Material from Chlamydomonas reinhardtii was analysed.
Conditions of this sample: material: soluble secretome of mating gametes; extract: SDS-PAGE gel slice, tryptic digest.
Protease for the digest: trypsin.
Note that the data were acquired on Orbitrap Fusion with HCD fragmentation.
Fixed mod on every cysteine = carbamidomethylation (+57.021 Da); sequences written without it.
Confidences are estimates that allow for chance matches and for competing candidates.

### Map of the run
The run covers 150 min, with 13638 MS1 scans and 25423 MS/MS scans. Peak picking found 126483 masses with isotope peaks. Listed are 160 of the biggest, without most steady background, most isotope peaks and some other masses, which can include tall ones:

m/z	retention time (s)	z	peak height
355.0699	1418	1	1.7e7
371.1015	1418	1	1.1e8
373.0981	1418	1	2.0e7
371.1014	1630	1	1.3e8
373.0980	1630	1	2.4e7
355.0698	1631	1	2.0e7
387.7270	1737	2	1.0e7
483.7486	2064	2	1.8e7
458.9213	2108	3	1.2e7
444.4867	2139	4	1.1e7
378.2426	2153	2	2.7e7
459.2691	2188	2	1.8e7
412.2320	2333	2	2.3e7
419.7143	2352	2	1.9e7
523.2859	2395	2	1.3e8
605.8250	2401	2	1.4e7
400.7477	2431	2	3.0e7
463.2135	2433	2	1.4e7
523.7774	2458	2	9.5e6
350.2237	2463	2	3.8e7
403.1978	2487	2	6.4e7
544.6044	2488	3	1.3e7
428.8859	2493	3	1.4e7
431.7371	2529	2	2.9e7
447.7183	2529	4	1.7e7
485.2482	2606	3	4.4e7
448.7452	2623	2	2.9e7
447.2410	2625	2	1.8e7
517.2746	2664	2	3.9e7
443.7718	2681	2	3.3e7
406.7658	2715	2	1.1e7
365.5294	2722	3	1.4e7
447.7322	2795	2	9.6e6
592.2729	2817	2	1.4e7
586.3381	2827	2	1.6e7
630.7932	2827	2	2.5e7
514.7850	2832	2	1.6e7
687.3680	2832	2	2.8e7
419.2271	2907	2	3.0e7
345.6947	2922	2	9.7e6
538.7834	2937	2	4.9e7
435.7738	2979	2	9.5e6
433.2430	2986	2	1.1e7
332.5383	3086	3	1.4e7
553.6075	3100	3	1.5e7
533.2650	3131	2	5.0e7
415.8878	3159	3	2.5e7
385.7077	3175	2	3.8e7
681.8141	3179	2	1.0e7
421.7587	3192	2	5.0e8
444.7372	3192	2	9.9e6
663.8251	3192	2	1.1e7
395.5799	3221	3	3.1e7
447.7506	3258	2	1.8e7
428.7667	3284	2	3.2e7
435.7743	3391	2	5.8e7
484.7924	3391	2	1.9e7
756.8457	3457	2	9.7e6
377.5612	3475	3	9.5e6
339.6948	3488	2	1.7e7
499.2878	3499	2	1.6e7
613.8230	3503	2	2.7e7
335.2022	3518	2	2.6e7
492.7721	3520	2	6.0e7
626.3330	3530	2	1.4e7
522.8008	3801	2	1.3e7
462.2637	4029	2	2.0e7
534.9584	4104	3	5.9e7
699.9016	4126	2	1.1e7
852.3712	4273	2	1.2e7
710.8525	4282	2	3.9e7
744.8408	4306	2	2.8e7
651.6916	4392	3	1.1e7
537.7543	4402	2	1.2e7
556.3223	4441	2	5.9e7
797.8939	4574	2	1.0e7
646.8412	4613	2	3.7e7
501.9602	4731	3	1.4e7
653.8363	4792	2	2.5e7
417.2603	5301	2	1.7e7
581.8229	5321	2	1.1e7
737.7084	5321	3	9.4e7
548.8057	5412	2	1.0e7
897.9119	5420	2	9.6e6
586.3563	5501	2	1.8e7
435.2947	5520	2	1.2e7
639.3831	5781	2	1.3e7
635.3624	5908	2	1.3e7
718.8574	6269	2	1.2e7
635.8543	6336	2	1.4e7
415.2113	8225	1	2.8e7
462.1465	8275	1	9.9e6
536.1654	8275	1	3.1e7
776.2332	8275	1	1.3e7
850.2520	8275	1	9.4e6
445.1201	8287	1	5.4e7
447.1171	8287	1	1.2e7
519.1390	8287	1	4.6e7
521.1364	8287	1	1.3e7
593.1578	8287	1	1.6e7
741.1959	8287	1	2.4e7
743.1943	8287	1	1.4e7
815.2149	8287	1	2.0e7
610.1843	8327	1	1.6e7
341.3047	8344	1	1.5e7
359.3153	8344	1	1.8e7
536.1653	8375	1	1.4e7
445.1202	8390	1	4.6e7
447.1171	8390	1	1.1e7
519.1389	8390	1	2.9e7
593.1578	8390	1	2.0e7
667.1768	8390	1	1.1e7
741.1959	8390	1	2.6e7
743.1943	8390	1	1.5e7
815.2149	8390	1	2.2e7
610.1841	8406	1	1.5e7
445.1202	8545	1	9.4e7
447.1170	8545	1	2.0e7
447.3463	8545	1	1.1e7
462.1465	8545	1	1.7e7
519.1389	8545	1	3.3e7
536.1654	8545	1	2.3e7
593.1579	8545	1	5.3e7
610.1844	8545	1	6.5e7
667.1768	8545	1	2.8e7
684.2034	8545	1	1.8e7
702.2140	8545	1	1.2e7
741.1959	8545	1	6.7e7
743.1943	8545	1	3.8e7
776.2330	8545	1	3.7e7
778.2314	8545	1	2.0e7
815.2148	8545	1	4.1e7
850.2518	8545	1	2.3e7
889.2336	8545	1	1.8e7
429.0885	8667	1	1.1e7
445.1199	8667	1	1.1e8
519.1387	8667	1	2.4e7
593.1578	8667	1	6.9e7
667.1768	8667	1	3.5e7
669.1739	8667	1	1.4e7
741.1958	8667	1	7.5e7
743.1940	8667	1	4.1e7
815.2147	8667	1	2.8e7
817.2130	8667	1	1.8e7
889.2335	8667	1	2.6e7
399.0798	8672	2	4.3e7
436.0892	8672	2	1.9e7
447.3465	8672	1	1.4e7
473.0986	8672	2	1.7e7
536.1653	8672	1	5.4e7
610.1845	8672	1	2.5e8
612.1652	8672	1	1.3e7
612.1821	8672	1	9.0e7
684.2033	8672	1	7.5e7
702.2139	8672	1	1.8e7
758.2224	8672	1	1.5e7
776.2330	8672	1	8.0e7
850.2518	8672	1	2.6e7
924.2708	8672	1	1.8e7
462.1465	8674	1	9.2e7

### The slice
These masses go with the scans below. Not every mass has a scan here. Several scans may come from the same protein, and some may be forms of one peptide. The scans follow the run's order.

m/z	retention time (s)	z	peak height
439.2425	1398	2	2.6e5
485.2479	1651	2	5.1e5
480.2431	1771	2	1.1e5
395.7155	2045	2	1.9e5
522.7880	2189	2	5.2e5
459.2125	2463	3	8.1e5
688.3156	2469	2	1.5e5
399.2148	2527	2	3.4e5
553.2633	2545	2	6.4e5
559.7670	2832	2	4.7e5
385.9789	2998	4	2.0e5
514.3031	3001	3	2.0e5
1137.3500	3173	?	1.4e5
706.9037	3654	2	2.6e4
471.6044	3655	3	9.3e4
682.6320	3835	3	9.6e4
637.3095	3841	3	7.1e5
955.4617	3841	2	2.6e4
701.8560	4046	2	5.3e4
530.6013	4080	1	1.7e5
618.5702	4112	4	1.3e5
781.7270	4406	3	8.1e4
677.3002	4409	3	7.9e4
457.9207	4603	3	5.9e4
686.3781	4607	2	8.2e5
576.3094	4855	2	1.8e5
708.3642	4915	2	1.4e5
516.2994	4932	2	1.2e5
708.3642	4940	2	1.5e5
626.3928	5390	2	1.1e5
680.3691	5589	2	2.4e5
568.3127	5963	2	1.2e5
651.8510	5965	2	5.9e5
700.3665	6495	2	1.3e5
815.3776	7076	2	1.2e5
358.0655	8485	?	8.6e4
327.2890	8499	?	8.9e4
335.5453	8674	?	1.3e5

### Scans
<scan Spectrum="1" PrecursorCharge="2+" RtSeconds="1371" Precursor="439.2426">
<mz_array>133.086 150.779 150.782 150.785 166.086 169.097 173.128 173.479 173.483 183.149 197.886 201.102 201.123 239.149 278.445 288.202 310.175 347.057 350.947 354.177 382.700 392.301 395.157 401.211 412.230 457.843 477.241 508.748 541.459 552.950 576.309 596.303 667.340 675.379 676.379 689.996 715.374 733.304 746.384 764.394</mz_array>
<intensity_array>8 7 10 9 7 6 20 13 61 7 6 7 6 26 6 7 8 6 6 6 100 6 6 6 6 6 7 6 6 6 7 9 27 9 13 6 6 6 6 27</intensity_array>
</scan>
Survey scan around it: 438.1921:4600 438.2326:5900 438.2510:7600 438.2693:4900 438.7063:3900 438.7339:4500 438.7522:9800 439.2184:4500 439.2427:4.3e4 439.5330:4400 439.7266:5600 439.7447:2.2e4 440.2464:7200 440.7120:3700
Putative IDs:
1. IPAGQTYK (confidence 0.99)
From: 3-phosphoshikimate 1-carboxyvinyltransferase (CHLRE_03g181300v5, A8JH48)
Assignments: 382.700 -> y7^2+ | 667.340 -> y6 | 764.394 -> y7 | 596.303 -> y5 | 310.175 -> y2 | 183.149 -> a2 | 354.177 -> int(PAGQ) | 746.384 -> y7-H2O

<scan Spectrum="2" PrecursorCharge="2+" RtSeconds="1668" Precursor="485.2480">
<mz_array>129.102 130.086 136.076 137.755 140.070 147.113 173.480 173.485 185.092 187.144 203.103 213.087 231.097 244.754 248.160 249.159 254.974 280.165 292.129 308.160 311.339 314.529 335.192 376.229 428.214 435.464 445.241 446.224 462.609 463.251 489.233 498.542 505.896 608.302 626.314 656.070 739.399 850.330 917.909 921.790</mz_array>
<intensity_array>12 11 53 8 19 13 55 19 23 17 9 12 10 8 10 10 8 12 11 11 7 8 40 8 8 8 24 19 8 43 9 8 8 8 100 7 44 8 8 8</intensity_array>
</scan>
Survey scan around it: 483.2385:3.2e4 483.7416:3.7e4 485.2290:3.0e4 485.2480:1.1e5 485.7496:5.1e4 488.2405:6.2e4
Putative IDs:
1. ETLYQSTK (confidence 0.99)
From: fructose-bisphosphate aldolase (CHLRE_02g093450v5, A8I9H5)
Assignments: 626.314 -> y5 | 136.076 -> Y immonium | 739.399 -> y6 | 463.251 -> y4 | 335.192 -> y3 | 445.241 -> y4-H2O | 446.224 -> y4-NH3 | 147.113 -> y1 | 129.102 -> y1-H2O | 213.087 -> b2-H2O | 130.086 -> y1-NH3 | 292.129 -> int(YQ) | 248.160 -> y2 | 231.097 -> b2 | 203.103 -> a2 | 489.233 -> b4-H2O | 608.302 -> y5-H2O

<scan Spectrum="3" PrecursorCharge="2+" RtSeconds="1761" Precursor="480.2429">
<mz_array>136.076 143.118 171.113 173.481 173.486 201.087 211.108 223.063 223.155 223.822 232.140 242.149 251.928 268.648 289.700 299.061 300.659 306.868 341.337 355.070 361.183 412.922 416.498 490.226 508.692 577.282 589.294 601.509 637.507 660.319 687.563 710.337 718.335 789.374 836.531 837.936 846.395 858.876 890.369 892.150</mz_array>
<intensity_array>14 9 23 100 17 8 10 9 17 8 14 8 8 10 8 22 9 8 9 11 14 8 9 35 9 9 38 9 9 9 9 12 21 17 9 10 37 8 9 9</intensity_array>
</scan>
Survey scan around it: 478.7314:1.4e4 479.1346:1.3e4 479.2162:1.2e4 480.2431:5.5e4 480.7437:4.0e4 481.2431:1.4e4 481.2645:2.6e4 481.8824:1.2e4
Putative IDs:
1. LGAEVEEGR (confidence 0.99)
From: 3-phosphoshikimate 1-carboxyvinyltransferase (CHLRE_03g181300v5, A8JH48)
Assignments: 589.294 -> y5 | 846.395 -> y8 | 490.226 -> y4 | 171.113 -> b2 | 718.335 -> y6 | 789.374 -> y7 | 232.140 -> y2 | 361.183 -> y3 | 710.337 -> b7-H2O | 143.118 -> a2 | 242.149 -> b3

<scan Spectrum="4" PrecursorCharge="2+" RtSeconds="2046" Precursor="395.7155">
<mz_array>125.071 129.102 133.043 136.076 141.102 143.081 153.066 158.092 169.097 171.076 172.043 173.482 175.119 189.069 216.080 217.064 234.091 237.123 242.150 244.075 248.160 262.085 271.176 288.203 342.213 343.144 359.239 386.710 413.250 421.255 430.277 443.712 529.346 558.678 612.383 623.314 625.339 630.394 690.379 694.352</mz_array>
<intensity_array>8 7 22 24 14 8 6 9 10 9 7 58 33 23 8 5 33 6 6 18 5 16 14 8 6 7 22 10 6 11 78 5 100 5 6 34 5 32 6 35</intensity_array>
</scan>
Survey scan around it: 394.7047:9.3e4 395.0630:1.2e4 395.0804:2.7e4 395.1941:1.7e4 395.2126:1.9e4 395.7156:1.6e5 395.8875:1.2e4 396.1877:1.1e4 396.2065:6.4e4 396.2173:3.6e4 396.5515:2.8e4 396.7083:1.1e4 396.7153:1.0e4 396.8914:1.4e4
Putative IDs:
1. CTVAALR (confidence 0.99)
From: fructose-bisphosphate aldolase (CHLRE_02g093450v5, A8I9H5)
Assignments: 529.346 -> y5 | 430.277 -> y4 | 175.119 -> y1 | 234.091 -> a2 | 630.394 -> y6 | 359.239 -> y3 | 133.043 -> a1 | 244.075 -> b2-H2O | 262.085 -> b2 | 271.176 -> y2-NH3 | 386.710 -> precursor-H2O^2+ | 158.092 -> y1-NH3 | 143.081 -> int(AA) | 288.203 -> y2 | 343.144 -> b3-H2O | 342.213 -> y3-NH3 | 242.150 -> int(VAA) | 612.383 -> y6-H2O | 413.250 -> y4-NH3

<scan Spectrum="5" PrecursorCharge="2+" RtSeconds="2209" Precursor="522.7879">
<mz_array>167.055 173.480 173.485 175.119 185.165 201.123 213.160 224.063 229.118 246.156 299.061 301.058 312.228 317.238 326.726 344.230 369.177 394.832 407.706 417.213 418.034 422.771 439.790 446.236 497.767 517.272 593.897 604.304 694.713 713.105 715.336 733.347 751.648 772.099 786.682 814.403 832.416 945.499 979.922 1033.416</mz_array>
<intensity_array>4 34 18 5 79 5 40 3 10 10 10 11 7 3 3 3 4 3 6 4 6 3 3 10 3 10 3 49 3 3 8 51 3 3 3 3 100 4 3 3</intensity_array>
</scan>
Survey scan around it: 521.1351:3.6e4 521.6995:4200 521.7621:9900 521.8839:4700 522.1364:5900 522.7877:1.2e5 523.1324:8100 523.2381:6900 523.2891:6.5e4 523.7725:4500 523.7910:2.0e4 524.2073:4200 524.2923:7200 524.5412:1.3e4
Putative IDs:
1. VIVESAAEAR (confidence 0.99)
From: Uncharacterized protein (CHLRE_14g623000v5, A0A2K3CY49)
Assignments: 832.416 -> y8 | 185.165 -> a2 | 733.347 -> y7 | 604.304 -> y6 | 213.160 -> b2 | 517.272 -> y5 | 446.236 -> y4 | 229.118 -> int(VE) | 246.156 -> y2 | 715.336 -> y7-H2O | 312.228 -> b3 | 407.706 -> y8-H2O^2+ | 175.119 -> y1 | 201.123 -> int(VE-CO) | 945.499 -> y9 | 814.403 -> y8-H2O

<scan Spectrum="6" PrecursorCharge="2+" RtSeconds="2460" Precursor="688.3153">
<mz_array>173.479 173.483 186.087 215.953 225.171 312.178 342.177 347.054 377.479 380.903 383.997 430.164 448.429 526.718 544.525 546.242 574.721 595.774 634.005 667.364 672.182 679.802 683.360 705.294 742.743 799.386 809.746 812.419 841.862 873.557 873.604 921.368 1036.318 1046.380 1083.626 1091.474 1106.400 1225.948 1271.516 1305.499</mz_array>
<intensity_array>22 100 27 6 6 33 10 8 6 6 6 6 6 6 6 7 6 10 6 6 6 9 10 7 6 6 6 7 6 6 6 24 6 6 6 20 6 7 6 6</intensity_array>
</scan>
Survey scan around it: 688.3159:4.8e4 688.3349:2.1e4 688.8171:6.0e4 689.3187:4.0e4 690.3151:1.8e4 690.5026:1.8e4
Putative IDs:
1. ANVGIDTYDDHR (confidence 0.99)
From: 3-phosphoshikimate 1-carboxyvinyltransferase (CHLRE_03g181300v5, A8JH48)
Assignments: 312.178 -> y2 | 186.087 -> b2 | 921.368 -> y7 | 1091.474 -> y9 | 595.774 -> y10^2+ | 342.177 -> b4 | 679.802 -> precursor-NH3^2+ | 546.242 -> y9^2+ | 705.294 -> y5

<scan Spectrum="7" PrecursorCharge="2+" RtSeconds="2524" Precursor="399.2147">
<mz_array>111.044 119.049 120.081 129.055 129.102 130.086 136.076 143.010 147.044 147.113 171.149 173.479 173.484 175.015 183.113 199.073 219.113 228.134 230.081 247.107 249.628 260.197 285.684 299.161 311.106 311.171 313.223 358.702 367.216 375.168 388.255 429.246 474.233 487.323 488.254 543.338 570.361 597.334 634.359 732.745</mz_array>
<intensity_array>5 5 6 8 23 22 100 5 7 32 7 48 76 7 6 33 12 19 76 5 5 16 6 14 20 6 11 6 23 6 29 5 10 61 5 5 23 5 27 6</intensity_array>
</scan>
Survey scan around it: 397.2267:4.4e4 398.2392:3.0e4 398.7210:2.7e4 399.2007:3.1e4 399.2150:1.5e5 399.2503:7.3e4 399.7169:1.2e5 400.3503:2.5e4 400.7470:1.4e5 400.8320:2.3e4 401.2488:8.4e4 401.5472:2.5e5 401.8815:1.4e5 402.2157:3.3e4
Putative IDs:
1. YM(+15.99)VGALK (confidence 0.99)
From: 3-phosphoshikimate 1-carboxyvinyltransferase (CHLRE_03g181300v5, A8JH48)
Assignments: 136.076 -> Y immonium | 487.323 -> y5 | 147.113 -> y1 | 388.255 -> y4 | 634.359 -> y6 | 367.216 -> precursor-CH4SO^2+ | 129.102 -> y1-H2O | 570.361 -> y6-CH4SO | 130.086 -> y1-NH3 | 311.106 -> b2 | 228.134 -> int(VGA) | 260.197 -> y2 | 313.223 -> y3-H2O | 474.233 -> b5-CH4SO | 375.168 -> int(M(+15.99)VGA) | 247.107 -> b2-CH4SO

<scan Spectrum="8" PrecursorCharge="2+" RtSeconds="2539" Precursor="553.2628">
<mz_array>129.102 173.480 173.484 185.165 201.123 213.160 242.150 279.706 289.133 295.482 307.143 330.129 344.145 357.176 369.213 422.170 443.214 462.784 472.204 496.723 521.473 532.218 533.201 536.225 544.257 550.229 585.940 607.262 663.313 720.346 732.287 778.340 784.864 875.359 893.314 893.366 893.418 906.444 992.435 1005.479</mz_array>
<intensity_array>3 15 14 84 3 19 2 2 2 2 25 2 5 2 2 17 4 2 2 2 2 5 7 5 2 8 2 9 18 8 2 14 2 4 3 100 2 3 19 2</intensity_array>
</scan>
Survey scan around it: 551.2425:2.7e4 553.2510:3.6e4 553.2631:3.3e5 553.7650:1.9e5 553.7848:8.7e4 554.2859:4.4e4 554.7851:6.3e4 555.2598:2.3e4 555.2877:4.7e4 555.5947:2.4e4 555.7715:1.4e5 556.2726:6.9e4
Putative IDs:
1. LVDDLQDCK (confidence 0.99)
From: Uncharacterized protein (CHLRE_14g623000v5, A0A2K3CY49)
Assignments: 893.366 -> y7 | 185.165 -> a2 | 307.143 -> y2 | 992.435 -> y8 | 213.160 -> b2 | 663.313 -> y5 | 422.170 -> y3 | 778.340 -> y6 | 550.229 -> y4 | 533.201 -> y4-NH3 | 344.145 -> int(DDL) | 532.218 -> y4-H2O | 443.214 -> b4 | 875.359 -> y7-H2O | 129.102 -> y1-H2O | 289.133 -> y2-H2O | 544.257 -> precursor-H2O^2+ | 472.204 -> int(DDLQ) | 357.176 -> int(DLQ) | 330.129 -> int(VDD) | 496.723 -> y8^2+ | 242.150 -> int(LQ)

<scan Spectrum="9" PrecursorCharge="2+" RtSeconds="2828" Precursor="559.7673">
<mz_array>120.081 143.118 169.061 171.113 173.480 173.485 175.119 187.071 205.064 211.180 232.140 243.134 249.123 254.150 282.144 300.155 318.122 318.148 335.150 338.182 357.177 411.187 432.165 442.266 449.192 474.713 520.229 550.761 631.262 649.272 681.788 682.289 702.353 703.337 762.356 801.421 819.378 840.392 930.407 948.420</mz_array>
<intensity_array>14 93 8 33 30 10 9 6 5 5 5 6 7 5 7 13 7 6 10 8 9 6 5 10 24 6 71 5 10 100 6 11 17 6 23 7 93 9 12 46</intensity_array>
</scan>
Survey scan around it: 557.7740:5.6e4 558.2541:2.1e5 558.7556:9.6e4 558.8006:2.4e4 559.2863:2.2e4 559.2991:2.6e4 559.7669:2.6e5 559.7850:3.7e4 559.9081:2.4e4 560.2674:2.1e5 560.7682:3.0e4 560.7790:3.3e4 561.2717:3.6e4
Putative IDs:
1. GLEGLEANCR (confidence 0.99)
From: fructose-bisphosphate aldolase (CHLRE_02g093450v5, A8I9H5)
Assignments: 649.272 -> y5 | 819.378 -> y7 | 143.118 -> a2 | 520.229 -> y4 | 948.420 -> y8 | 171.113 -> b2 | 449.192 -> y3 | 762.356 -> y6 | 300.155 -> b3 | 930.407 -> y8-H2O | 335.150 -> y2 | 631.262 -> y5-H2O | 175.119 -> y1 | 357.177 -> b4 | 169.061 -> int(EG-H2O) | 282.144 -> b3-H2O | 318.122 -> y2-NH3 | 243.134 -> int(LE) | 187.071 -> int(EG) | 474.713 -> y8^2+ | 550.761 -> precursor-H2O^2+ | 432.165 -> y3-NH3

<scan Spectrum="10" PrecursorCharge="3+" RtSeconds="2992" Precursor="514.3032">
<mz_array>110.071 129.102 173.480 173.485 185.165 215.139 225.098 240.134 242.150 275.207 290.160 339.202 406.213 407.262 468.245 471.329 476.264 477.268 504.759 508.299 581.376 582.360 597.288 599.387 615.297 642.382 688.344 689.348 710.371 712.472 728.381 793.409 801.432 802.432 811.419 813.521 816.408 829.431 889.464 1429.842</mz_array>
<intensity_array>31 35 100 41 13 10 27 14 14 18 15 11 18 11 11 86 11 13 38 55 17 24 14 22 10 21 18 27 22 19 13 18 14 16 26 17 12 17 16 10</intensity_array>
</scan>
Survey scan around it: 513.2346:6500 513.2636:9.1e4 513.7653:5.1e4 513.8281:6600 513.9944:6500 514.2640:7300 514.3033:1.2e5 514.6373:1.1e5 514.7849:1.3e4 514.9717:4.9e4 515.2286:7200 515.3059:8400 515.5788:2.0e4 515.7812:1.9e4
Putative IDs:
1. EKVEELTIQPVKK (confidence 0.99)
From: 3-phosphoshikimate 1-carboxyvinyltransferase (CHLRE_03g181300v5, A8JH48)
Assignments: 471.329 -> y4 | 508.299 -> precursor-H2O^3+ | 129.102 -> y1-H2O | 811.419 -> b7-H2O | 582.360 -> y5-NH3 | 599.387 -> y5 | 710.371 -> b6-H2O | 642.382 -> y11^2+ | 712.472 -> y6 | 406.213 -> b7-H2O^2+ | 275.207 -> y2 | 813.521 -> y7 | 829.431 -> b7 | 242.150 -> int(IQ) | 240.134 -> b2-H2O | 801.432 -> a7 | 597.288 -> b5-H2O | 728.381 -> b6 | 339.202 -> b3-H2O | 407.262 -> y7^2+ | 468.245 -> b4-H2O | 215.139 -> int(LT) | 615.297 -> b5

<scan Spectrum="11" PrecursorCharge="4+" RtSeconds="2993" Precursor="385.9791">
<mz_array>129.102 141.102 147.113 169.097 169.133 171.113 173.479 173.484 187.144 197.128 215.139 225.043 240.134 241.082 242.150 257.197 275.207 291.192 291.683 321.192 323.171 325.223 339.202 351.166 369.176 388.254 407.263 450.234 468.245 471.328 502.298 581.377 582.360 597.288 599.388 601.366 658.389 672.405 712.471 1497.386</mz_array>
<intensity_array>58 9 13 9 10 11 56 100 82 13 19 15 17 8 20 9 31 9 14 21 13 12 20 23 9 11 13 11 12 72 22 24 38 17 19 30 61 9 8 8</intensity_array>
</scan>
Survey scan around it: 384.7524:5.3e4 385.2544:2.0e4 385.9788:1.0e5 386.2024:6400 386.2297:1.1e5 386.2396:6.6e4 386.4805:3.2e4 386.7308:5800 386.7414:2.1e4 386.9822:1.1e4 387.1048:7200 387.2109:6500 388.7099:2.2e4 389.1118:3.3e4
Same neutral mass as scan 10, in a different charge state and at about the same time. The peaks in common include that scan's y2, y4, y5, y6 and y7^2+.
Putative IDs:
1. EKVEELTIQPVKK (confidence 0.99)
From: 3-phosphoshikimate 1-carboxyvinyltransferase (CHLRE_03g181300v5, A8JH48)
Assignments: 471.328 -> y4 | 129.102 -> y1-H2O | 582.360 -> y5-NH3 | 275.207 -> y2 | 339.202 -> b3-H2O | 599.388 -> y5 | 240.134 -> b2-H2O | 597.288 -> b5-H2O | 291.683 -> y5-NH3^2+ | 147.113 -> y1 | 407.263 -> y7^2+ | 468.245 -> b4-H2O | 325.223 -> int(PVK) | 257.197 -> y2-H2O | 712.471 -> y6

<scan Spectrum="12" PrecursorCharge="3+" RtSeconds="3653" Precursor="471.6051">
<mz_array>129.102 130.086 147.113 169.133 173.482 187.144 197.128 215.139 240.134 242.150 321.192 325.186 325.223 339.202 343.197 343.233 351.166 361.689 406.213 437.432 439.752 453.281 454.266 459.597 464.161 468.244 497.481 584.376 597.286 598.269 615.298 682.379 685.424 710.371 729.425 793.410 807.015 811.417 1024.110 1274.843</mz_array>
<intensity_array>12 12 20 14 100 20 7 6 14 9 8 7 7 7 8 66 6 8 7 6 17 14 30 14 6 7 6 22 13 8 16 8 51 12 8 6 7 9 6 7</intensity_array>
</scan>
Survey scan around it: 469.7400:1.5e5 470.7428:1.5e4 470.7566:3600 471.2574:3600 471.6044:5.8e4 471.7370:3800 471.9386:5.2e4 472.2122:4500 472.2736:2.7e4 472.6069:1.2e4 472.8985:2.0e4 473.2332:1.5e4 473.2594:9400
Compared with scan 11, the neutral mass is about 128.09 Da lighter. Recurring here: that scan's y1. Shifted by that mass: that scan's y4 to 343.233 (y3 here), y6 to 584.376 (y5 here).
Putative IDs:
1. EKVEELTIQPVK (confidence 0.90)
From: 3-phosphoshikimate 1-carboxyvinyltransferase (CHLRE_03g181300v5, A8JH48)
Assignments: 343.233 -> y3 | 685.424 -> y6 | 454.266 -> y4-NH3 | 584.376 -> y5 | 147.113 -> y1 | 187.144 -> int(LT-CO) | 615.298 -> b5 | 453.281 -> y4-H2O | 240.134 -> b2-H2O | 169.133 -> int(PV-CO) | 597.286 -> b5-H2O | 129.102 -> y1-H2O | 130.086 -> y1-NH3 | 710.371 -> b6-H2O | 242.150 -> int(IQ) | 811.417 -> b7-H2O | 343.197 -> int(TIQ) | 598.269 -> b5-NH3 | 339.202 -> b3-H2O | 197.128 -> int(PV) | 325.186 -> int(QPV) | 468.244 -> b4-H2O | 325.223 -> y3-H2O | 406.213 -> b7-H2O^2+ | 215.139 -> int(LT)

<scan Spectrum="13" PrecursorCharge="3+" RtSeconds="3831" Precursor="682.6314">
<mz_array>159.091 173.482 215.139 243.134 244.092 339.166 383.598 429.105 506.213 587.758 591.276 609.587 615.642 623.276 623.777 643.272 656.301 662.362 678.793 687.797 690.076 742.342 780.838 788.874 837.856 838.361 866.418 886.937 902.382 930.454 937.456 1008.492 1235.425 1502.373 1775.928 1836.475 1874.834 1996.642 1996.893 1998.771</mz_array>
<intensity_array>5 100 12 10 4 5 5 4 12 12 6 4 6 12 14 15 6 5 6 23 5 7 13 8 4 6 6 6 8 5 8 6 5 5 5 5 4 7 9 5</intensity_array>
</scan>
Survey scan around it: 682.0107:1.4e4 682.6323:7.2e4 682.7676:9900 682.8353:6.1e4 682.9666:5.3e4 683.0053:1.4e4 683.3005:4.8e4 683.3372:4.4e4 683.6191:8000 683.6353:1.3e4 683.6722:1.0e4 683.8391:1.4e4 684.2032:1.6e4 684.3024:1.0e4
Putative IDs:
1. LEENWEAGEM(+15.99)VVHGCGGR (confidence 0.99)
From: 3-phosphoshikimate 1-carboxyvinyltransferase (CHLRE_03g181300v5, A8JH48)
Assignments: 687.797 -> y13^2+ | 643.272 -> y6 | 623.777 -> y12^2+ M+1 | 780.838 -> y14^2+ | 623.276 -> y12^2+ | 215.139 -> a2 | 506.213 -> y5 | 587.758 -> y11^2+ | 243.134 -> b2 | 902.382 -> y16^2+ | 742.342 -> y7 | 591.276 -> y12-CH4SO^2+ | 838.361 -> y15^2+ M+1 | 678.793 -> y13-H2O^2+ | 159.091 -> W immonium | 837.856 -> y15^2+

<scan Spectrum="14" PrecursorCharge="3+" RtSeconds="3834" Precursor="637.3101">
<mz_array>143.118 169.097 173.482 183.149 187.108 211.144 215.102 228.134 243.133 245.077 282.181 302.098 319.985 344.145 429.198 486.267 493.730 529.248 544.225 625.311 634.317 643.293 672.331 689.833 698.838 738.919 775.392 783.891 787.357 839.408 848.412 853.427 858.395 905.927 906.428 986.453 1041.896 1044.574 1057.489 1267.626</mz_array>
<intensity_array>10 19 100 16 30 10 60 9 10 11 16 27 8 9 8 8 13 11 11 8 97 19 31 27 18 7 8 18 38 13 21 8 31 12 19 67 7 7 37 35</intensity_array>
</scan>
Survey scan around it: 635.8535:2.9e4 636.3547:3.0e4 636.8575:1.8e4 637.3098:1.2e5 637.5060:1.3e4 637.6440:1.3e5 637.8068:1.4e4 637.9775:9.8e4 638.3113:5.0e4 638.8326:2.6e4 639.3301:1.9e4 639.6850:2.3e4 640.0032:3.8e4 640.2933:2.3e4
Putative IDs:
1. VDEGLEPLAGAADGETHTK (confidence 0.99)
From: fructose-bisphosphate aldolase (CHLRE_02g093450v5, A8I9H5)
Assignments: 634.317 -> y13^2+ | 986.453 -> y10 | 215.102 -> b2 | 787.357 -> y7 | 1057.489 -> y11 | 1267.626 -> y13 | 858.395 -> y8 | 672.331 -> y6 | 187.108 -> a2 | 689.833 -> y14-H2O^2+ | 302.098 -> int(DEG) | 848.412 -> y17^2+ | 906.428 -> y18^2+ M+1 | 643.293 -> b6 | 783.891 -> y16^2+ | 698.838 -> y14^2+ | 183.149 -> int(PL-CO) | 282.181 -> int(PLA) | 839.408 -> y17-H2O^2+ | 493.730 -> y10^2+ | 905.927 -> y18^2+ | 529.248 -> y11^2+ | 245.077 -> int(DE) | 243.133 -> int(LE) | 211.144 -> int(PL) | 344.145 -> b3 | 625.311 -> y13-H2O^2+ | 429.198 -> int(EGLE) | 486.267 -> y4 | 853.427 -> b8

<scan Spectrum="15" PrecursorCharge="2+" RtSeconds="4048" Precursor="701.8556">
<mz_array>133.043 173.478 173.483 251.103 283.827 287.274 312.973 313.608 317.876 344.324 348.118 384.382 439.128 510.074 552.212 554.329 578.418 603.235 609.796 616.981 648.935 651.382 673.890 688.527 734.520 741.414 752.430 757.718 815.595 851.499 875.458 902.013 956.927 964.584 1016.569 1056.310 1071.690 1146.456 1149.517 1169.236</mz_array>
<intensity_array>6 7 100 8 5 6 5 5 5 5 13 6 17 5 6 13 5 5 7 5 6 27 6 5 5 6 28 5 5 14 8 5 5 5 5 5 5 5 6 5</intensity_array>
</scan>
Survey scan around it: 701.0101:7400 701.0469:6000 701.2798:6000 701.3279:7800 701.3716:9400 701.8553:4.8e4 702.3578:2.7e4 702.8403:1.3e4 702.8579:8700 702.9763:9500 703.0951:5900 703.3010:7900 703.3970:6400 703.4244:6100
Putative IDs:
1. DYCIVTPPPGGVK (confidence 0.90)
From: 3-phosphoshikimate 1-carboxyvinyltransferase (CHLRE_03g181300v5, A8JH48)
Assignments: 752.430 -> y8 | 651.382 -> y7 | 439.128 -> b3 | 851.499 -> y9 | 554.329 -> y6 | 251.103 -> a2 | 133.043 -> C(cam) immonium | 552.212 -> b4 | 964.584 -> y10

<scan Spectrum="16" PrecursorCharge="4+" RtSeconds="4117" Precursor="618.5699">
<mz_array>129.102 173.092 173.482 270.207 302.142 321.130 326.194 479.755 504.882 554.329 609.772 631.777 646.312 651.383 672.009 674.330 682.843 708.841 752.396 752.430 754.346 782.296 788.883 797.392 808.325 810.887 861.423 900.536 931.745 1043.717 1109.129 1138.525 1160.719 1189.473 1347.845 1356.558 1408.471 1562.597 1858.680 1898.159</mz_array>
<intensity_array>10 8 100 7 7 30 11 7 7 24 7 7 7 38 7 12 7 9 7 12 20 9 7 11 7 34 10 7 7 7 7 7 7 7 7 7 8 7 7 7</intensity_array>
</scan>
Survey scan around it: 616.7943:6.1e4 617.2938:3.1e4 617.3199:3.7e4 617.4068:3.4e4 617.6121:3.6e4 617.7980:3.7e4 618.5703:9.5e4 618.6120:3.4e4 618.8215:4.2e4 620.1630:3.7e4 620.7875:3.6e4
Against scan 15, this peptide measures about 1068.55 Da heavier. The peaks in common include that scan's y6, y7 and y8.
Putative IDs:
1. KLGAEVEEGRDYCIVTPPPGGVK (confidence 0.90)
From: 3-phosphoshikimate 1-carboxyvinyltransferase (CHLRE_03g181300v5, A8JH48)
Assignments: 651.383 -> y7 | 810.887 -> b14^2+ | 554.329 -> y6 | 754.346 -> b13^2+ | 752.430 -> y8 | 674.330 -> b12^2+ | 326.194 -> y7^2+ | 129.102 -> y1-H2O

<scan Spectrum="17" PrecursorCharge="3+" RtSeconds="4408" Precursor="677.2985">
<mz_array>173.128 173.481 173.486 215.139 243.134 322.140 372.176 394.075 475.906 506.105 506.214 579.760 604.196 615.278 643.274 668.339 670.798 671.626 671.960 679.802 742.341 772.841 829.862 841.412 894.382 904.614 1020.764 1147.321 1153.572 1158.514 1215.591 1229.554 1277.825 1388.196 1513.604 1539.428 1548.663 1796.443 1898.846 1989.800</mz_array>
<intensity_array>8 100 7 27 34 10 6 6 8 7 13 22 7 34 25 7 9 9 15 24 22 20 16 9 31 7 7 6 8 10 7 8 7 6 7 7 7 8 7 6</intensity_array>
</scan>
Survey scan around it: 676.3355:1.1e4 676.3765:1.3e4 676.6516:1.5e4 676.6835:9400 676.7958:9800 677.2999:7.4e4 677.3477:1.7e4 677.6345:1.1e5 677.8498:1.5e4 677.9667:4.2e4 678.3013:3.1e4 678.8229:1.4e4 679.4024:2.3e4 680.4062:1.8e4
Relative to scan 13, the neutral mass is about 16.00 Da lighter. Recurring here: scan 13's b2, y5, y6 and y7. Moved by the same mass, divided by the ion's charge: scan 13's y11^2+ to 579.760, y12^2+ to 615.278, y13^2+ to 679.802, y14^2+ to 772.841, y15^2+ to 829.862.
Putative IDs:
1. LEENWEAGEMVVHGCGGR (confidence 0.99)
From: 3-phosphoshikimate 1-carboxyvinyltransferase (CHLRE_03g181300v5, A8JH48)
Assignments: 615.278 -> y12^2+ | 243.134 -> b2 | 894.382 -> y16^2+ | 215.139 -> a2 | 643.274 -> y6 | 679.802 -> y13^2+ | 579.760 -> y11^2+ | 742.341 -> y7 | 772.841 -> y14^2+ | 829.862 -> y15^2+ | 671.960 -> precursor-NH3^3+ M+1 | 506.214 -> y5 | 322.140 -> y6^2+ | 1158.514 -> y11 | 841.412 -> y8 | 671.626 -> precursor-NH3^3+ | 670.798 -> y13-H2O^2+ | 1229.554 -> y12 | 372.176 -> b3

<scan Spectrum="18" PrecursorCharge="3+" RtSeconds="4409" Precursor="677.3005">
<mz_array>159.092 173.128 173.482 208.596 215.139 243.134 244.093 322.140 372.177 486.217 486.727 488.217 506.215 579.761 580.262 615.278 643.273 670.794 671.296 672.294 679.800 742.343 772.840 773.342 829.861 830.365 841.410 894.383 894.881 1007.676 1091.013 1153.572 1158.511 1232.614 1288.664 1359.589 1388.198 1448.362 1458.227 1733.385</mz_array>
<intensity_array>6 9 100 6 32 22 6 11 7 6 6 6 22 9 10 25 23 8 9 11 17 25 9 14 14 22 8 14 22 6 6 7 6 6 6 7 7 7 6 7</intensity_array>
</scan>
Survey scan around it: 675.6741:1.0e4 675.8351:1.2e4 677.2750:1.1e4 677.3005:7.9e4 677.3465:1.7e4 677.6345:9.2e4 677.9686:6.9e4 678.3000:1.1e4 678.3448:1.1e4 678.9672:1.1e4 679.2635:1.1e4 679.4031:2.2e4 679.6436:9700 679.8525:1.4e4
Same precursor as scan 17 and at about the same time. Shared peaks include that scan's y8, y11, y11^2+, y12^2+, y13^2+, y14^2+, y15^2+ and y16^2+.
Putative IDs:
1. LEENWEAGEMVVHGCGGR (confidence 0.99)
From: 3-phosphoshikimate 1-carboxyvinyltransferase (CHLRE_03g181300v5, A8JH48)
Assignments: 215.139 -> a2 | 742.343 -> y7 | 615.278 -> y12^2+ | 643.273 -> y6 | 894.881 -> y16^2+ M+1 | 506.215 -> y5 | 243.134 -> b2 | 830.365 -> y15^2+ M+1 | 679.800 -> y13^2+ | 773.342 -> y14^2+ M+1 | 829.861 -> y15^2+ | 894.383 -> y16^2+ | 672.294 -> b5 | 322.140 -> y6^2+ | 580.262 -> y11^2+ M+1 | 579.761 -> y11^2+ | 772.840 -> y14^2+ | 671.296 -> precursor-H2O^3+ | 670.794 -> y13-H2O^2+ | 841.410 -> y8 | 372.177 -> b3 | 486.217 -> b4 | 244.093 -> int(EN) | 1158.511 -> y11 | 159.092 -> W immonium | 486.727 -> y9^2+

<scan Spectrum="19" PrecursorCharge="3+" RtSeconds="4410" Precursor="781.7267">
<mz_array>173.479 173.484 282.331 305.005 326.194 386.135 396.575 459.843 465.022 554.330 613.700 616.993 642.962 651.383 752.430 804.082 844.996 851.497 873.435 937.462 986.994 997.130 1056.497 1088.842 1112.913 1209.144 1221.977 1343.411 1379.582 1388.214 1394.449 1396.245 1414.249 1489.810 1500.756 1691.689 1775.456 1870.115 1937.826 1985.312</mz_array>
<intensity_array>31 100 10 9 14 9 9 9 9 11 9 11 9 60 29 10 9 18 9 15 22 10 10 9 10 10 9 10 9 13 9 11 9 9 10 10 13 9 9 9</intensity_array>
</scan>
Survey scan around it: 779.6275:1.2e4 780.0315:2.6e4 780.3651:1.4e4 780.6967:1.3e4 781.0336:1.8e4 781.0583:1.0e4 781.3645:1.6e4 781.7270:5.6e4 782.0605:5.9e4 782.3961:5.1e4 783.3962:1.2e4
Relative to scan 16, this peptide measures about 128.09 Da lighter. Recurring here: scan 16's y6, y7, y7^2+ and y8.
Putative IDs:
1. LGAEVEEGRDYCIVTPPPGGVK (confidence 0.90)
From: 3-phosphoshikimate 1-carboxyvinyltransferase (CHLRE_03g181300v5, A8JH48)
Assignments: 651.383 -> y7 | 752.430 -> y8 | 986.994 -> y18^2+ | 851.497 -> y9 | 937.462 -> y17^2+ | 326.194 -> y7^2+ | 554.330 -> y6 | 1056.497 -> b10 | 1379.582 -> b12

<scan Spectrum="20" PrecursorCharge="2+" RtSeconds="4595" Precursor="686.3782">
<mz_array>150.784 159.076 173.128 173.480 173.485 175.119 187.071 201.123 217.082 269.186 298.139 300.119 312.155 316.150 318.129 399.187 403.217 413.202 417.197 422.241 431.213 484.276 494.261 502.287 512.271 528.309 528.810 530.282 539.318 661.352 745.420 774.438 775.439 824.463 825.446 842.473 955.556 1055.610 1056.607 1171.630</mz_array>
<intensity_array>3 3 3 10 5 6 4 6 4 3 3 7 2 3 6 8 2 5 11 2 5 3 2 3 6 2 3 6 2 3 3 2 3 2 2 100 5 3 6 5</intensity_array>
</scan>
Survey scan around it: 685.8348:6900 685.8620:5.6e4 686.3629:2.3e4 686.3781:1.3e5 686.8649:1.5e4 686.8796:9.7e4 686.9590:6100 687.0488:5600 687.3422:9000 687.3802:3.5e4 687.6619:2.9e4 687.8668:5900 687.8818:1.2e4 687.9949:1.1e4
Putative IDs:
1. VTDTLPSALAVER (confidence 0.99)
From: fructose-bisphosphate aldolase (CHLRE_02g093450v5, A8I9H5)
Assignments: 842.473 -> y8 | 417.197 -> b4 | 399.187 -> b4-H2O | 300.119 -> int(TDT-H2O) | 530.282 -> b5 | 201.123 -> b2 | 512.271 -> b5-H2O | 1056.607 -> y10 | 318.129 -> int(TDT) | 175.119 -> y1 | 431.213 -> int(TDTL) | 1171.630 -> y11 | 955.556 -> y9 | 217.082 -> int(TD) | 173.128 -> a2 | 298.139 -> b3-H2O | 502.287 -> a5 | 316.150 -> b3 | 745.420 -> y7 | 528.810 -> y10^2+ | 159.076 -> int(SA) | 824.463 -> y8-H2O | 539.318 -> int(PSALAV) | 825.446 -> y8-NH3

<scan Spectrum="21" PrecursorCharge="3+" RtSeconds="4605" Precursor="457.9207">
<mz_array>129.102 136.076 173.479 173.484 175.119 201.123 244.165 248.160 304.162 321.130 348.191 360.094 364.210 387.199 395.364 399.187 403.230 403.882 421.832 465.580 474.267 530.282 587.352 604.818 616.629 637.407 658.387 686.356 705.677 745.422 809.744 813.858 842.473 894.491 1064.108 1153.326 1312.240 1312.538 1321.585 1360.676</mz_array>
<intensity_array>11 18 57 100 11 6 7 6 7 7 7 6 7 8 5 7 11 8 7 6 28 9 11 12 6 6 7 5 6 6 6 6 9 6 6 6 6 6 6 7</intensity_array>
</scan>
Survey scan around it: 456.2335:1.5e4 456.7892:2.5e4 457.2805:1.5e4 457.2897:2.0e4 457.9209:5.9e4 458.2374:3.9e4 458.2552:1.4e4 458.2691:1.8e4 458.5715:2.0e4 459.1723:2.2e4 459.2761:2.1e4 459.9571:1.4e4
Same neutral mass as scan 20, in a different charge state and at about the same time. The peaks in common include scan 20's b2, b5, y1, y7 and y8.
Putative IDs:
1. VTDTLPSALAVER (confidence 0.99)
From: fructose-bisphosphate aldolase (CHLRE_02g093450v5, A8I9H5)
Assignments: 474.267 -> y4 | 403.230 -> y3 | 175.119 -> y1 | 587.352 -> y5 | 530.282 -> b5 | 842.473 -> y8 | 658.387 -> y6 | 304.162 -> y2 | 364.210 -> y7-H2O^2+ | 399.187 -> b4-H2O | 201.123 -> b2 | 745.422 -> y7

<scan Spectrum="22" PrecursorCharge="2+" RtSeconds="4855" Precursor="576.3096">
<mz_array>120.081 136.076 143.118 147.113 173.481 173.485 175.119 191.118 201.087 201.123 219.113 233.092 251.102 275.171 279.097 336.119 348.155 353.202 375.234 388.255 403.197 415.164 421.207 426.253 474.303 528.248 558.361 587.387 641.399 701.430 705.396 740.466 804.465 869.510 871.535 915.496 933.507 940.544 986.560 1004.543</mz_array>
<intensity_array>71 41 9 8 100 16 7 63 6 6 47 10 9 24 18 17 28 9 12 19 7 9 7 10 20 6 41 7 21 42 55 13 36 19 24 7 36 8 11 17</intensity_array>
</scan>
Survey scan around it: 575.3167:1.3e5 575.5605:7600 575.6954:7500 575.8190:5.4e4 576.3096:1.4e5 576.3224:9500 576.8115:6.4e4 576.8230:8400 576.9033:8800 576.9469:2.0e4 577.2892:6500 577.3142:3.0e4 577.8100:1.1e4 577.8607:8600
Putative IDs:
1. FAEVM(+15.99)GLLGAK (confidence 0.99)
From: 3-phosphoshikimate 1-carboxyvinyltransferase (CHLRE_03g181300v5, A8JH48)
Assignments: 120.081 -> F immonium | 191.118 -> a2 | 705.396 -> y7 | 219.113 -> b2 | 558.361 -> y6 | 933.507 -> y9 | 804.465 -> y8 | 348.155 -> b3 | 275.171 -> y3 | 641.399 -> y7-CH4SO | 869.510 -> y9-CH4SO | 388.255 -> y4 | 1004.543 -> y10 | 740.466 -> y8-CH4SO | 353.202 -> y7^2+ | 147.113 -> y1 | 940.544 -> y10-CH4SO | 915.496 -> y9-H2O | 201.087 -> int(AE) | 201.123 -> y2-NH3
Looks chimeric with: YDGINLVTVR, charge 2, m/z 575.32; its peaks: 175.119 -> y1 | 279.097 -> b2 | 336.119 -> b3 | 375.234 -> y3 | 474.303 -> y4 | 587.387 -> y5 | 701.430 -> y6 | 871.535 -> y8 | 986.560 -> y9

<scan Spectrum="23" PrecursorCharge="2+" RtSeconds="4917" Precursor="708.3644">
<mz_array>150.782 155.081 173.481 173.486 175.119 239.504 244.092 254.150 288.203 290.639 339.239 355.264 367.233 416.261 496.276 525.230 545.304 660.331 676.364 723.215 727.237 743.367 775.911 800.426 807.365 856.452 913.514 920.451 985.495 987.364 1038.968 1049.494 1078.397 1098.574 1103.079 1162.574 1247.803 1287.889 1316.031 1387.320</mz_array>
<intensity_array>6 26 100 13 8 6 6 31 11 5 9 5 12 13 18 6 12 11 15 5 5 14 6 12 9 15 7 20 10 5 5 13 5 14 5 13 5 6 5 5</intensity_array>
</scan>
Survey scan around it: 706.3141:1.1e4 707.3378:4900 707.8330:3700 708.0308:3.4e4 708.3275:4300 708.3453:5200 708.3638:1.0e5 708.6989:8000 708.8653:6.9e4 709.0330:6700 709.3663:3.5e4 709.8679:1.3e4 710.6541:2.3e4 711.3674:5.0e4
Putative IDs:
1. PGVLELM(+15.99)DEGLAR (confidence 0.99)
From: Uncharacterized protein (CHLRE_14g623000v5, A0A2K3CY49)
Assignments: 254.150 -> b3 | 155.081 -> b2 | 920.451 -> y8 | 496.276 -> b5 | 676.364 -> precursor-CH4SO^2+ | 856.452 -> y8-CH4SO | 743.367 -> y7-CH4SO | 1098.574 -> y10-CH4SO | 1162.574 -> y10 | 416.261 -> y4 | 1049.494 -> y9 | 367.233 -> b4 | 545.304 -> y5 | 660.331 -> y6 | 985.495 -> y9-CH4SO | 339.239 -> a4 | 807.365 -> y7 | 175.119 -> y1

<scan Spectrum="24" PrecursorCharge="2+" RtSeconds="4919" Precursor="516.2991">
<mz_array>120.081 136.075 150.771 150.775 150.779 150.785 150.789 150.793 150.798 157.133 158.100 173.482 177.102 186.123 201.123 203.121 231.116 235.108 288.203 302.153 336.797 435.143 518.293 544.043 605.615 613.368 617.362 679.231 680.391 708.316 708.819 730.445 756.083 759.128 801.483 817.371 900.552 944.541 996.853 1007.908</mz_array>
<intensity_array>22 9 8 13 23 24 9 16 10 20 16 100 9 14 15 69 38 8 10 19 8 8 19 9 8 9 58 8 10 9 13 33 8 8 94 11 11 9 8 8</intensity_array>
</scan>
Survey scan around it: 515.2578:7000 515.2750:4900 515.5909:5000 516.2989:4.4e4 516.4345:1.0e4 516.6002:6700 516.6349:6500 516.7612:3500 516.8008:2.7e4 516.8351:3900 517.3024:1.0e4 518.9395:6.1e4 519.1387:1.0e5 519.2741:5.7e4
Putative IDs:
1. MVAIVTELR (confidence 0.99)
From: 3-phosphoshikimate 1-carboxyvinyltransferase (CHLRE_03g181300v5, A8JH48)
Assignments: 801.483 -> y7 | 203.121 -> a2 | 617.362 -> y5 | 231.116 -> b2 | 730.445 -> y6 | 518.293 -> y4 | 302.153 -> b3 | 201.123 -> int(VT) | 900.552 -> y8 | 288.203 -> y2

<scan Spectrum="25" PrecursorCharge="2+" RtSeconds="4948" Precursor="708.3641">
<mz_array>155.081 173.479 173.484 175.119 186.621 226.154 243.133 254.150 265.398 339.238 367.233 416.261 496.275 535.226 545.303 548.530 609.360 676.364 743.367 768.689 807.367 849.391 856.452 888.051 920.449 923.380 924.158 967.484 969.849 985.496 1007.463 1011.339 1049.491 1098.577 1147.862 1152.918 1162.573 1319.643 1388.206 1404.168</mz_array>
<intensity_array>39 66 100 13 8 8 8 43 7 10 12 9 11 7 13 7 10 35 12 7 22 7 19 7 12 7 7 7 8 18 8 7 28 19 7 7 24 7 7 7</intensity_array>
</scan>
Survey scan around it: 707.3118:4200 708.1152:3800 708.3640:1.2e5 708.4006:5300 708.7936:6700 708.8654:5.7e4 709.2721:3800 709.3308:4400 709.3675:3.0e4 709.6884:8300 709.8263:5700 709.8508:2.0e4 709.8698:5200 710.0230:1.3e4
Same precursor as scan 23. Recurring here: that scan's b5, y1, y4, y5, y7, y8, y9 and y10.
Putative IDs:
1. PGVLELM(+15.99)DEGLAR (confidence 0.99)
From: Uncharacterized protein (CHLRE_14g623000v5, A0A2K3CY49)
Assignments: 254.150 -> b3 | 155.081 -> b2 | 676.364 -> precursor-CH4SO^2+ | 1049.491 -> y9 | 1162.573 -> y10 | 807.367 -> y7 | 1098.577 -> y10-CH4SO | 856.452 -> y8-CH4SO | 985.496 -> y9-CH4SO | 175.119 -> y1 | 545.303 -> y5 | 920.449 -> y8 | 367.233 -> b4 | 743.367 -> y7-CH4SO | 496.275 -> b5 | 339.238 -> a4 | 609.360 -> b6 | 416.261 -> y4 | 226.154 -> a3

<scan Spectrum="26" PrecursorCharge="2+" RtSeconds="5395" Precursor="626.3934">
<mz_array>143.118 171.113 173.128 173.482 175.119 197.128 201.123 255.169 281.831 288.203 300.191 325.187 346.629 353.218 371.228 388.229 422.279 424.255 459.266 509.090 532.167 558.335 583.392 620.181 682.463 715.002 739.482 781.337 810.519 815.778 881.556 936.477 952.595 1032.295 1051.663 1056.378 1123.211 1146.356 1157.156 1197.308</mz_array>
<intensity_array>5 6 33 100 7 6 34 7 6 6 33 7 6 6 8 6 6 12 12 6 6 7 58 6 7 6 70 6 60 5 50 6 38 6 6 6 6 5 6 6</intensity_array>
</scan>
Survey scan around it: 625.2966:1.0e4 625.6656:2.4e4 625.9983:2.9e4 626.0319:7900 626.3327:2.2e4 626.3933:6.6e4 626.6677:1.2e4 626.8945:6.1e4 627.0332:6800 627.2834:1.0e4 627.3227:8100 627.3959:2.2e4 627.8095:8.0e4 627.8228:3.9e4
Putative IDs:
1. SLVAAAGVPVVIR (confidence 0.99)
From: 3-phosphoshikimate 1-carboxyvinyltransferase (CHLRE_03g181300v5, A8JH48)
Assignments: 739.482 -> y7 | 810.519 -> y8 | 583.392 -> y5 | 881.556 -> y9 | 952.595 -> y10 | 201.123 -> b2 | 173.128 -> a2 | 300.191 -> b3 | 424.255 -> b5-H2O | 371.228 -> b4 | 175.119 -> y1 | 682.463 -> y6 | 325.187 -> int(AGVP) | 197.128 -> int(VP) | 1051.663 -> y11 | 353.218 -> b4-H2O | 288.203 -> y2 | 171.113 -> int(VA) | 143.118 -> int(VA-CO)

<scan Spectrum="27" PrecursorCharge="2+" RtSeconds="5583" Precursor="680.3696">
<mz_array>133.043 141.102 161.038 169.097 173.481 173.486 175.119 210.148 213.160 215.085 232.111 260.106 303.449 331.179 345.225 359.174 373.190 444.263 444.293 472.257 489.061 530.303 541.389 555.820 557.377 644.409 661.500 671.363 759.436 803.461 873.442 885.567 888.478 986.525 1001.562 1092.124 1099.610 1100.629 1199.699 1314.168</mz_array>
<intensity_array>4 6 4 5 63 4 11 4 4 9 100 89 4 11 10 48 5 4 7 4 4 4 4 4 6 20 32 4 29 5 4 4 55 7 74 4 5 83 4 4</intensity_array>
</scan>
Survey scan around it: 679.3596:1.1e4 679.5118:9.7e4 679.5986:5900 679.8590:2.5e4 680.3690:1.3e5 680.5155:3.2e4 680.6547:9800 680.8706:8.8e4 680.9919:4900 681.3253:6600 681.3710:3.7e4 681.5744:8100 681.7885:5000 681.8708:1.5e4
Putative IDs:
1. CVVIEDSLVGLR (confidence 0.99)
From: Uncharacterized protein (CHLRE_14g623000v5, A0A2K3CY49)
Assignments: 232.111 -> a2 | 260.106 -> b2 | 1100.629 -> y10 | 1001.562 -> y9 | 888.478 -> y8 | 359.174 -> b3 | 759.436 -> y7 | 644.409 -> y6 | 175.119 -> y1 | 331.179 -> a3 | 345.225 -> y3 | 444.293 -> y4 | 557.377 -> y5 | 133.043 -> a1 | 671.363 -> precursor-H2O^2+ | 444.263 -> a4 | 213.160 -> int(VI) | 472.257 -> b4 | 1199.699 -> y11

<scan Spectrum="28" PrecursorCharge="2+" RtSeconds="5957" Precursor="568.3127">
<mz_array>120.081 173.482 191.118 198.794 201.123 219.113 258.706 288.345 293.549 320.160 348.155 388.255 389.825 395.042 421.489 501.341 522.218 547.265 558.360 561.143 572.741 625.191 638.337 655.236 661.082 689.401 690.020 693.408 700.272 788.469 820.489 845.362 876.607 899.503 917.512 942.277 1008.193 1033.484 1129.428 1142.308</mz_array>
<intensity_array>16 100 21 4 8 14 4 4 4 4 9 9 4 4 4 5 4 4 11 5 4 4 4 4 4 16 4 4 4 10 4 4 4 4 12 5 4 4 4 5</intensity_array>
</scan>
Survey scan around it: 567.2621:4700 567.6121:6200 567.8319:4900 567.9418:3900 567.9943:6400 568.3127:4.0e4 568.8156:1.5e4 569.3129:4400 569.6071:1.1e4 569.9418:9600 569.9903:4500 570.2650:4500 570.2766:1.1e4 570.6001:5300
Compared with scan 22, this peptide measures about 15.99 Da lighter. Shared peaks include scan 22's b2, b3, y4 and y6. Moved by the same mass: scan 22's y7 to 689.401, y8 to 788.469, y9 to 917.512.
Putative IDs:
1. FAEVMGLLGAK (confidence 0.99)
From: 3-phosphoshikimate 1-carboxyvinyltransferase (CHLRE_03g181300v5, A8JH48)
Assignments: 191.118 -> a2 | 120.081 -> F immonium | 689.401 -> y7 | 219.113 -> b2 | 917.512 -> y9 | 558.360 -> y6 | 788.469 -> y8 | 348.155 -> b3 | 388.255 -> y4 | 201.123 -> y2-NH3 | 501.341 -> y5 | 320.160 -> a3 | 899.503 -> y9-H2O

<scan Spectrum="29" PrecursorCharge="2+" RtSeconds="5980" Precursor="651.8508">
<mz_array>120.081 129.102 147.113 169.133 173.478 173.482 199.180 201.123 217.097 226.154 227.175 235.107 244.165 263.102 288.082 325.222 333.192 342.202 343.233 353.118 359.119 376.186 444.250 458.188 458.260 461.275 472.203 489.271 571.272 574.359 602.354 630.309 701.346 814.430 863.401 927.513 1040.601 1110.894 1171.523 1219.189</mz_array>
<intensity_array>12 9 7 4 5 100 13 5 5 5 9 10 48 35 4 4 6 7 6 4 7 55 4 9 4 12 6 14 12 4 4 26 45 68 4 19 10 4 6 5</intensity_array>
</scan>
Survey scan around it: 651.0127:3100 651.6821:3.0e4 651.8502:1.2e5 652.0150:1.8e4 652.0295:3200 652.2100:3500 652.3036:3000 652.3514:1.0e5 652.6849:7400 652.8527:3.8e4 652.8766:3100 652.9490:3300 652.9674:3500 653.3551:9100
Putative IDs:
1. FDLILAGDDVPK (confidence 0.99)
From: Uncharacterized protein (CHLRE_14g623000v5, A0A2K3CY49)
Assignments: 814.430 -> y8 | 376.186 -> b3 | 244.165 -> y2 | 701.346 -> y7 | 263.102 -> b2 | 630.309 -> y6 | 927.513 -> y9 | 489.271 -> b4 | 199.180 -> int(LI-CO) | 461.275 -> a4 | 120.081 -> F immonium | 1040.601 -> y10 | 235.107 -> a2 | 129.102 -> y1-H2O | 227.175 -> int(LI) | 359.119 -> int(AGDD) | 342.202 -> int(DLI) | 147.113 -> y1 | 343.233 -> y3 | 226.154 -> y2-H2O | 325.222 -> y3-H2O | 602.354 -> b5 | 458.260 -> y4 | 574.359 -> a5 | 288.082 -> int(GDD)

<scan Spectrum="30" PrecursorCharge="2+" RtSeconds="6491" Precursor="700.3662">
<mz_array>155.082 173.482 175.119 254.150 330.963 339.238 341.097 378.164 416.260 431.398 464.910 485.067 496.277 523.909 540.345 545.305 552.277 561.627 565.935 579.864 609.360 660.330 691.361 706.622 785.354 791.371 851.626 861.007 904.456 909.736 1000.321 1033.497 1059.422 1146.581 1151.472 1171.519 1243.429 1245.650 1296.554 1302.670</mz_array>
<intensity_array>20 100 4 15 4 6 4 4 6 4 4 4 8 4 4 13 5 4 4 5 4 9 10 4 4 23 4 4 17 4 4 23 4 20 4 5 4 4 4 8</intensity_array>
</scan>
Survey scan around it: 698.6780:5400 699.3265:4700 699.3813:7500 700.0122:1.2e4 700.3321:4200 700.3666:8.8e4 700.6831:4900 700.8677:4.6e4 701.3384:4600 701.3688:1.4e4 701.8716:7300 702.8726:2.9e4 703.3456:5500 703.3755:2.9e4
Against scan 25, the neutral mass is about 16.00 Da lighter. Shared peaks include that scan's b2, b3, b5, b6, y1, y4 and y5. Moved by the same mass: that scan's y7 to 791.371, y8 to 904.456, y9 to 1033.497, y10 to 1146.581.
Putative IDs:
1. PGVLELMDEGLAR (confidence 0.99)
From: Uncharacterized protein (CHLRE_14g623000v5, A0A2K3CY49)
Assignments: 791.371 -> y7 | 1033.497 -> y9 | 155.082 -> b2 | 1146.581 -> y10 | 904.456 -> y8 | 254.150 -> b3 | 545.305 -> y5 | 691.361 -> precursor-H2O^2+ | 660.330 -> y6 | 1302.670 -> y12 | 496.277 -> b5 | 416.260 -> y4 | 609.360 -> b6 | 175.119 -> y1 | 1245.650 -> y11

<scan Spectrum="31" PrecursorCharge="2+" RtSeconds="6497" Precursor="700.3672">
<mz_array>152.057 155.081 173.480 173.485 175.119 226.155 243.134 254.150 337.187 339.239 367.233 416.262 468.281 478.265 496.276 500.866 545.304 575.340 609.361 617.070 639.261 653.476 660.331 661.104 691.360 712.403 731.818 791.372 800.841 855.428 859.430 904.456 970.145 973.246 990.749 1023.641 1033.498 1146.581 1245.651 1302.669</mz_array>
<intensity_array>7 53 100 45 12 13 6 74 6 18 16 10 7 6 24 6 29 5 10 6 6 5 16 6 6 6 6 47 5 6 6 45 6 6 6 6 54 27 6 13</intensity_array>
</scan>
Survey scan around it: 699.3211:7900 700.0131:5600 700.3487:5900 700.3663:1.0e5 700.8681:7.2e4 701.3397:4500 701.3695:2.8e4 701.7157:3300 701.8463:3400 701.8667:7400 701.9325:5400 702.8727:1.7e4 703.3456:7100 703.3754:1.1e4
Same precursor as scan 30 and at about the same time. Shared peaks include that scan's y5, y6, y7, y8, y9, y10, y11 and y12.
Putative IDs:
1. PGVLELMDEGLAR (confidence 0.99)
From: Uncharacterized protein (CHLRE_14g623000v5, A0A2K3CY49)
Assignments: 254.150 -> b3 | 1033.498 -> y9 | 155.081 -> b2 | 791.372 -> y7 | 904.456 -> y8 | 545.304 -> y5 | 1146.581 -> y10 | 496.276 -> b5 | 339.239 -> a4 | 660.331 -> y6 | 367.233 -> b4 | 1302.669 -> y12 | 226.155 -> a3 | 175.119 -> y1 | 416.262 -> y4 | 609.361 -> b6 | 468.281 -> a5 | 1245.651 -> y11 | 478.265 -> b5-H2O | 691.360 -> precursor-H2O^2+ | 243.134 -> int(LE) | 855.428 -> b8

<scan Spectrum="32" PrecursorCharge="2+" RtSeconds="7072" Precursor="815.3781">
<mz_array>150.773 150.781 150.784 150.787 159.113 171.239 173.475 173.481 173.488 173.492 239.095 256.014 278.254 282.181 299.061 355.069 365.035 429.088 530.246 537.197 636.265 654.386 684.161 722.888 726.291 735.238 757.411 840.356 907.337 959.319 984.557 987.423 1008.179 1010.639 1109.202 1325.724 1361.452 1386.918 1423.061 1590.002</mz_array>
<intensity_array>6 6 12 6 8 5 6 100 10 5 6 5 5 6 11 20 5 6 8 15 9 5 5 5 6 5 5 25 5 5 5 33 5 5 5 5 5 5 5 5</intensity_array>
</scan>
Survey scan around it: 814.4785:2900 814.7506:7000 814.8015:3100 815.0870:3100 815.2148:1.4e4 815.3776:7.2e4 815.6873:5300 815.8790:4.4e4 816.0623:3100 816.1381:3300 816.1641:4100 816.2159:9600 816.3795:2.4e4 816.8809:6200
Putative IDs:
1. VSIDDIFGFVCDDK (confidence 0.90)
From: Uncharacterized protein (CHLRE_14g623000v5, A0A2K3CY49)
Assignments: 987.423 -> y8 | 840.356 -> y7 | 537.197 -> y4 | 636.265 -> y5 | 530.246 -> b5 | 159.113 -> a2 | 282.181 -> b3-H2O

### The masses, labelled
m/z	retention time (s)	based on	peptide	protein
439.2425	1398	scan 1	IPAGQTYK	3-phosphoshikimate 1-carboxyvinyltransferase (A8JH48)
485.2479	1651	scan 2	ETLYQSTK	fructose-bisphosphate aldolase (A8I9H5)
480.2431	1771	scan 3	LGAEVEEGR	3-phosphoshikimate 1-carboxyvinyltransferase (A8JH48)
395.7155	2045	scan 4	CTVAALR	fructose-bisphosphate aldolase (A8I9H5)
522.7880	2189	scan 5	VIVESAAEAR	Uncharacterized protein (A0A2K3CY49)
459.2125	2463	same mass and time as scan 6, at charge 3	ANVGIDTYDDHR	3-phosphoshikimate 1-carboxyvinyltransferase (A8JH48)
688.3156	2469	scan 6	ANVGIDTYDDHR	3-phosphoshikimate 1-carboxyvinyltransferase (A8JH48)
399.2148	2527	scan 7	YM(+15.99)VGALK	3-phosphoshikimate 1-carboxyvinyltransferase (A8JH48)
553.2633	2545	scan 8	LVDDLQDCK	Uncharacterized protein (A0A2K3CY49)
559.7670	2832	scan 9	GLEGLEANCR	fructose-bisphosphate aldolase (A8I9H5)
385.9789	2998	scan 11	EKVEELTIQPVKK	3-phosphoshikimate 1-carboxyvinyltransferase (A8JH48)
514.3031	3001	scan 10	EKVEELTIQPVKK	3-phosphoshikimate 1-carboxyvinyltransferase (A8JH48)
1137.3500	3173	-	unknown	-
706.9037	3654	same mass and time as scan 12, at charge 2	EKVEELTIQPVK	3-phosphoshikimate 1-carboxyvinyltransferase (A8JH48)
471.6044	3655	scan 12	EKVEELTIQPVK	3-phosphoshikimate 1-carboxyvinyltransferase (A8JH48)
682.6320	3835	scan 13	LEENWEAGEM(+15.99)VVHGCGGR	3-phosphoshikimate 1-carboxyvinyltransferase (A8JH48)
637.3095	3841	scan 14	VDEGLEPLAGAADGETHTK	fructose-bisphosphate aldolase (A8I9H5)
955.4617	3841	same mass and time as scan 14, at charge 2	VDEGLEPLAGAADGETHTK	fructose-bisphosphate aldolase (A8I9H5)
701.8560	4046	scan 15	DYCIVTPPPGGVK	3-phosphoshikimate 1-carboxyvinyltransferase (A8JH48)
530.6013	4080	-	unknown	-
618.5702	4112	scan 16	KLGAEVEEGRDYCIVTPPPGGVK	3-phosphoshikimate 1-carboxyvinyltransferase (A8JH48)
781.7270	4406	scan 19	LGAEVEEGRDYCIVTPPPGGVK	3-phosphoshikimate 1-carboxyvinyltransferase (A8JH48)
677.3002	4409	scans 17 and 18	LEENWEAGEMVVHGCGGR	3-phosphoshikimate 1-carboxyvinyltransferase (A8JH48)
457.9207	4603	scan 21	VTDTLPSALAVER	fructose-bisphosphate aldolase (A8I9H5)
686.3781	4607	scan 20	VTDTLPSALAVER	fructose-bisphosphate aldolase (A8I9H5)
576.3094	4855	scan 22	FAEVM(+15.99)GLLGAK	3-phosphoshikimate 1-carboxyvinyltransferase (A8JH48)
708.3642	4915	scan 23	PGVLELM(+15.99)DEGLAR	Uncharacterized protein (A0A2K3CY49)
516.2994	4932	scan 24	MVAIVTELR	3-phosphoshikimate 1-carboxyvinyltransferase (A8JH48)
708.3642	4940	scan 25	PGVLELM(+15.99)DEGLAR	Uncharacterized protein (A0A2K3CY49)
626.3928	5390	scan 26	SLVAAAGVPVVIR	3-phosphoshikimate 1-carboxyvinyltransferase (A8JH48)
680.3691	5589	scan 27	CVVIEDSLVGLR	Uncharacterized protein (A0A2K3CY49)
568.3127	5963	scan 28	FAEVMGLLGAK	3-phosphoshikimate 1-carboxyvinyltransferase (A8JH48)
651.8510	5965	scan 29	FDLILAGDDVPK	Uncharacterized protein (A0A2K3CY49)
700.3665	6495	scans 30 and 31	PGVLELMDEGLAR	Uncharacterized protein (A0A2K3CY49)
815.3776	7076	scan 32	VSIDDIFGFVCDDK	Uncharacterized protein (A0A2K3CY49)
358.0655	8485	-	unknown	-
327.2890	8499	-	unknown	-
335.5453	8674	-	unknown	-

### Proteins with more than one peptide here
- Scans 1, 3, 6, 7, 10, 11, 12, 13, 15, 16, 17, 18, 19, 22, 24, 26 and 28: 13 peptides of 3-phosphoshikimate 1-carboxyvinyltransferase (CHLRE_03g181300v5, A8JH48). These scans cover residues 67-79, 120-126, 132-149, 301-308, 352-362, 426-457, 461-472 and 478-490 of its 512 residues.
- Scans 2, 4, 9, 14, 20 and 21: 5 peptides of fructose-bisphosphate aldolase (CHLRE_02g093450v5, A8I9H5). These scans cover residues 70-77, 97-125, 143-155 and 242-248 of its 370 residues.
- Scans 5, 8, 23, 25, 27, 29, 30, 31 and 32: 6 peptides of Uncharacterized protein (CHLRE_14g623000v5, A0A2K3CY49). These scans cover residues 145-153, 159-181, 213-224, 246-257 and 298-311 of its 336 residues.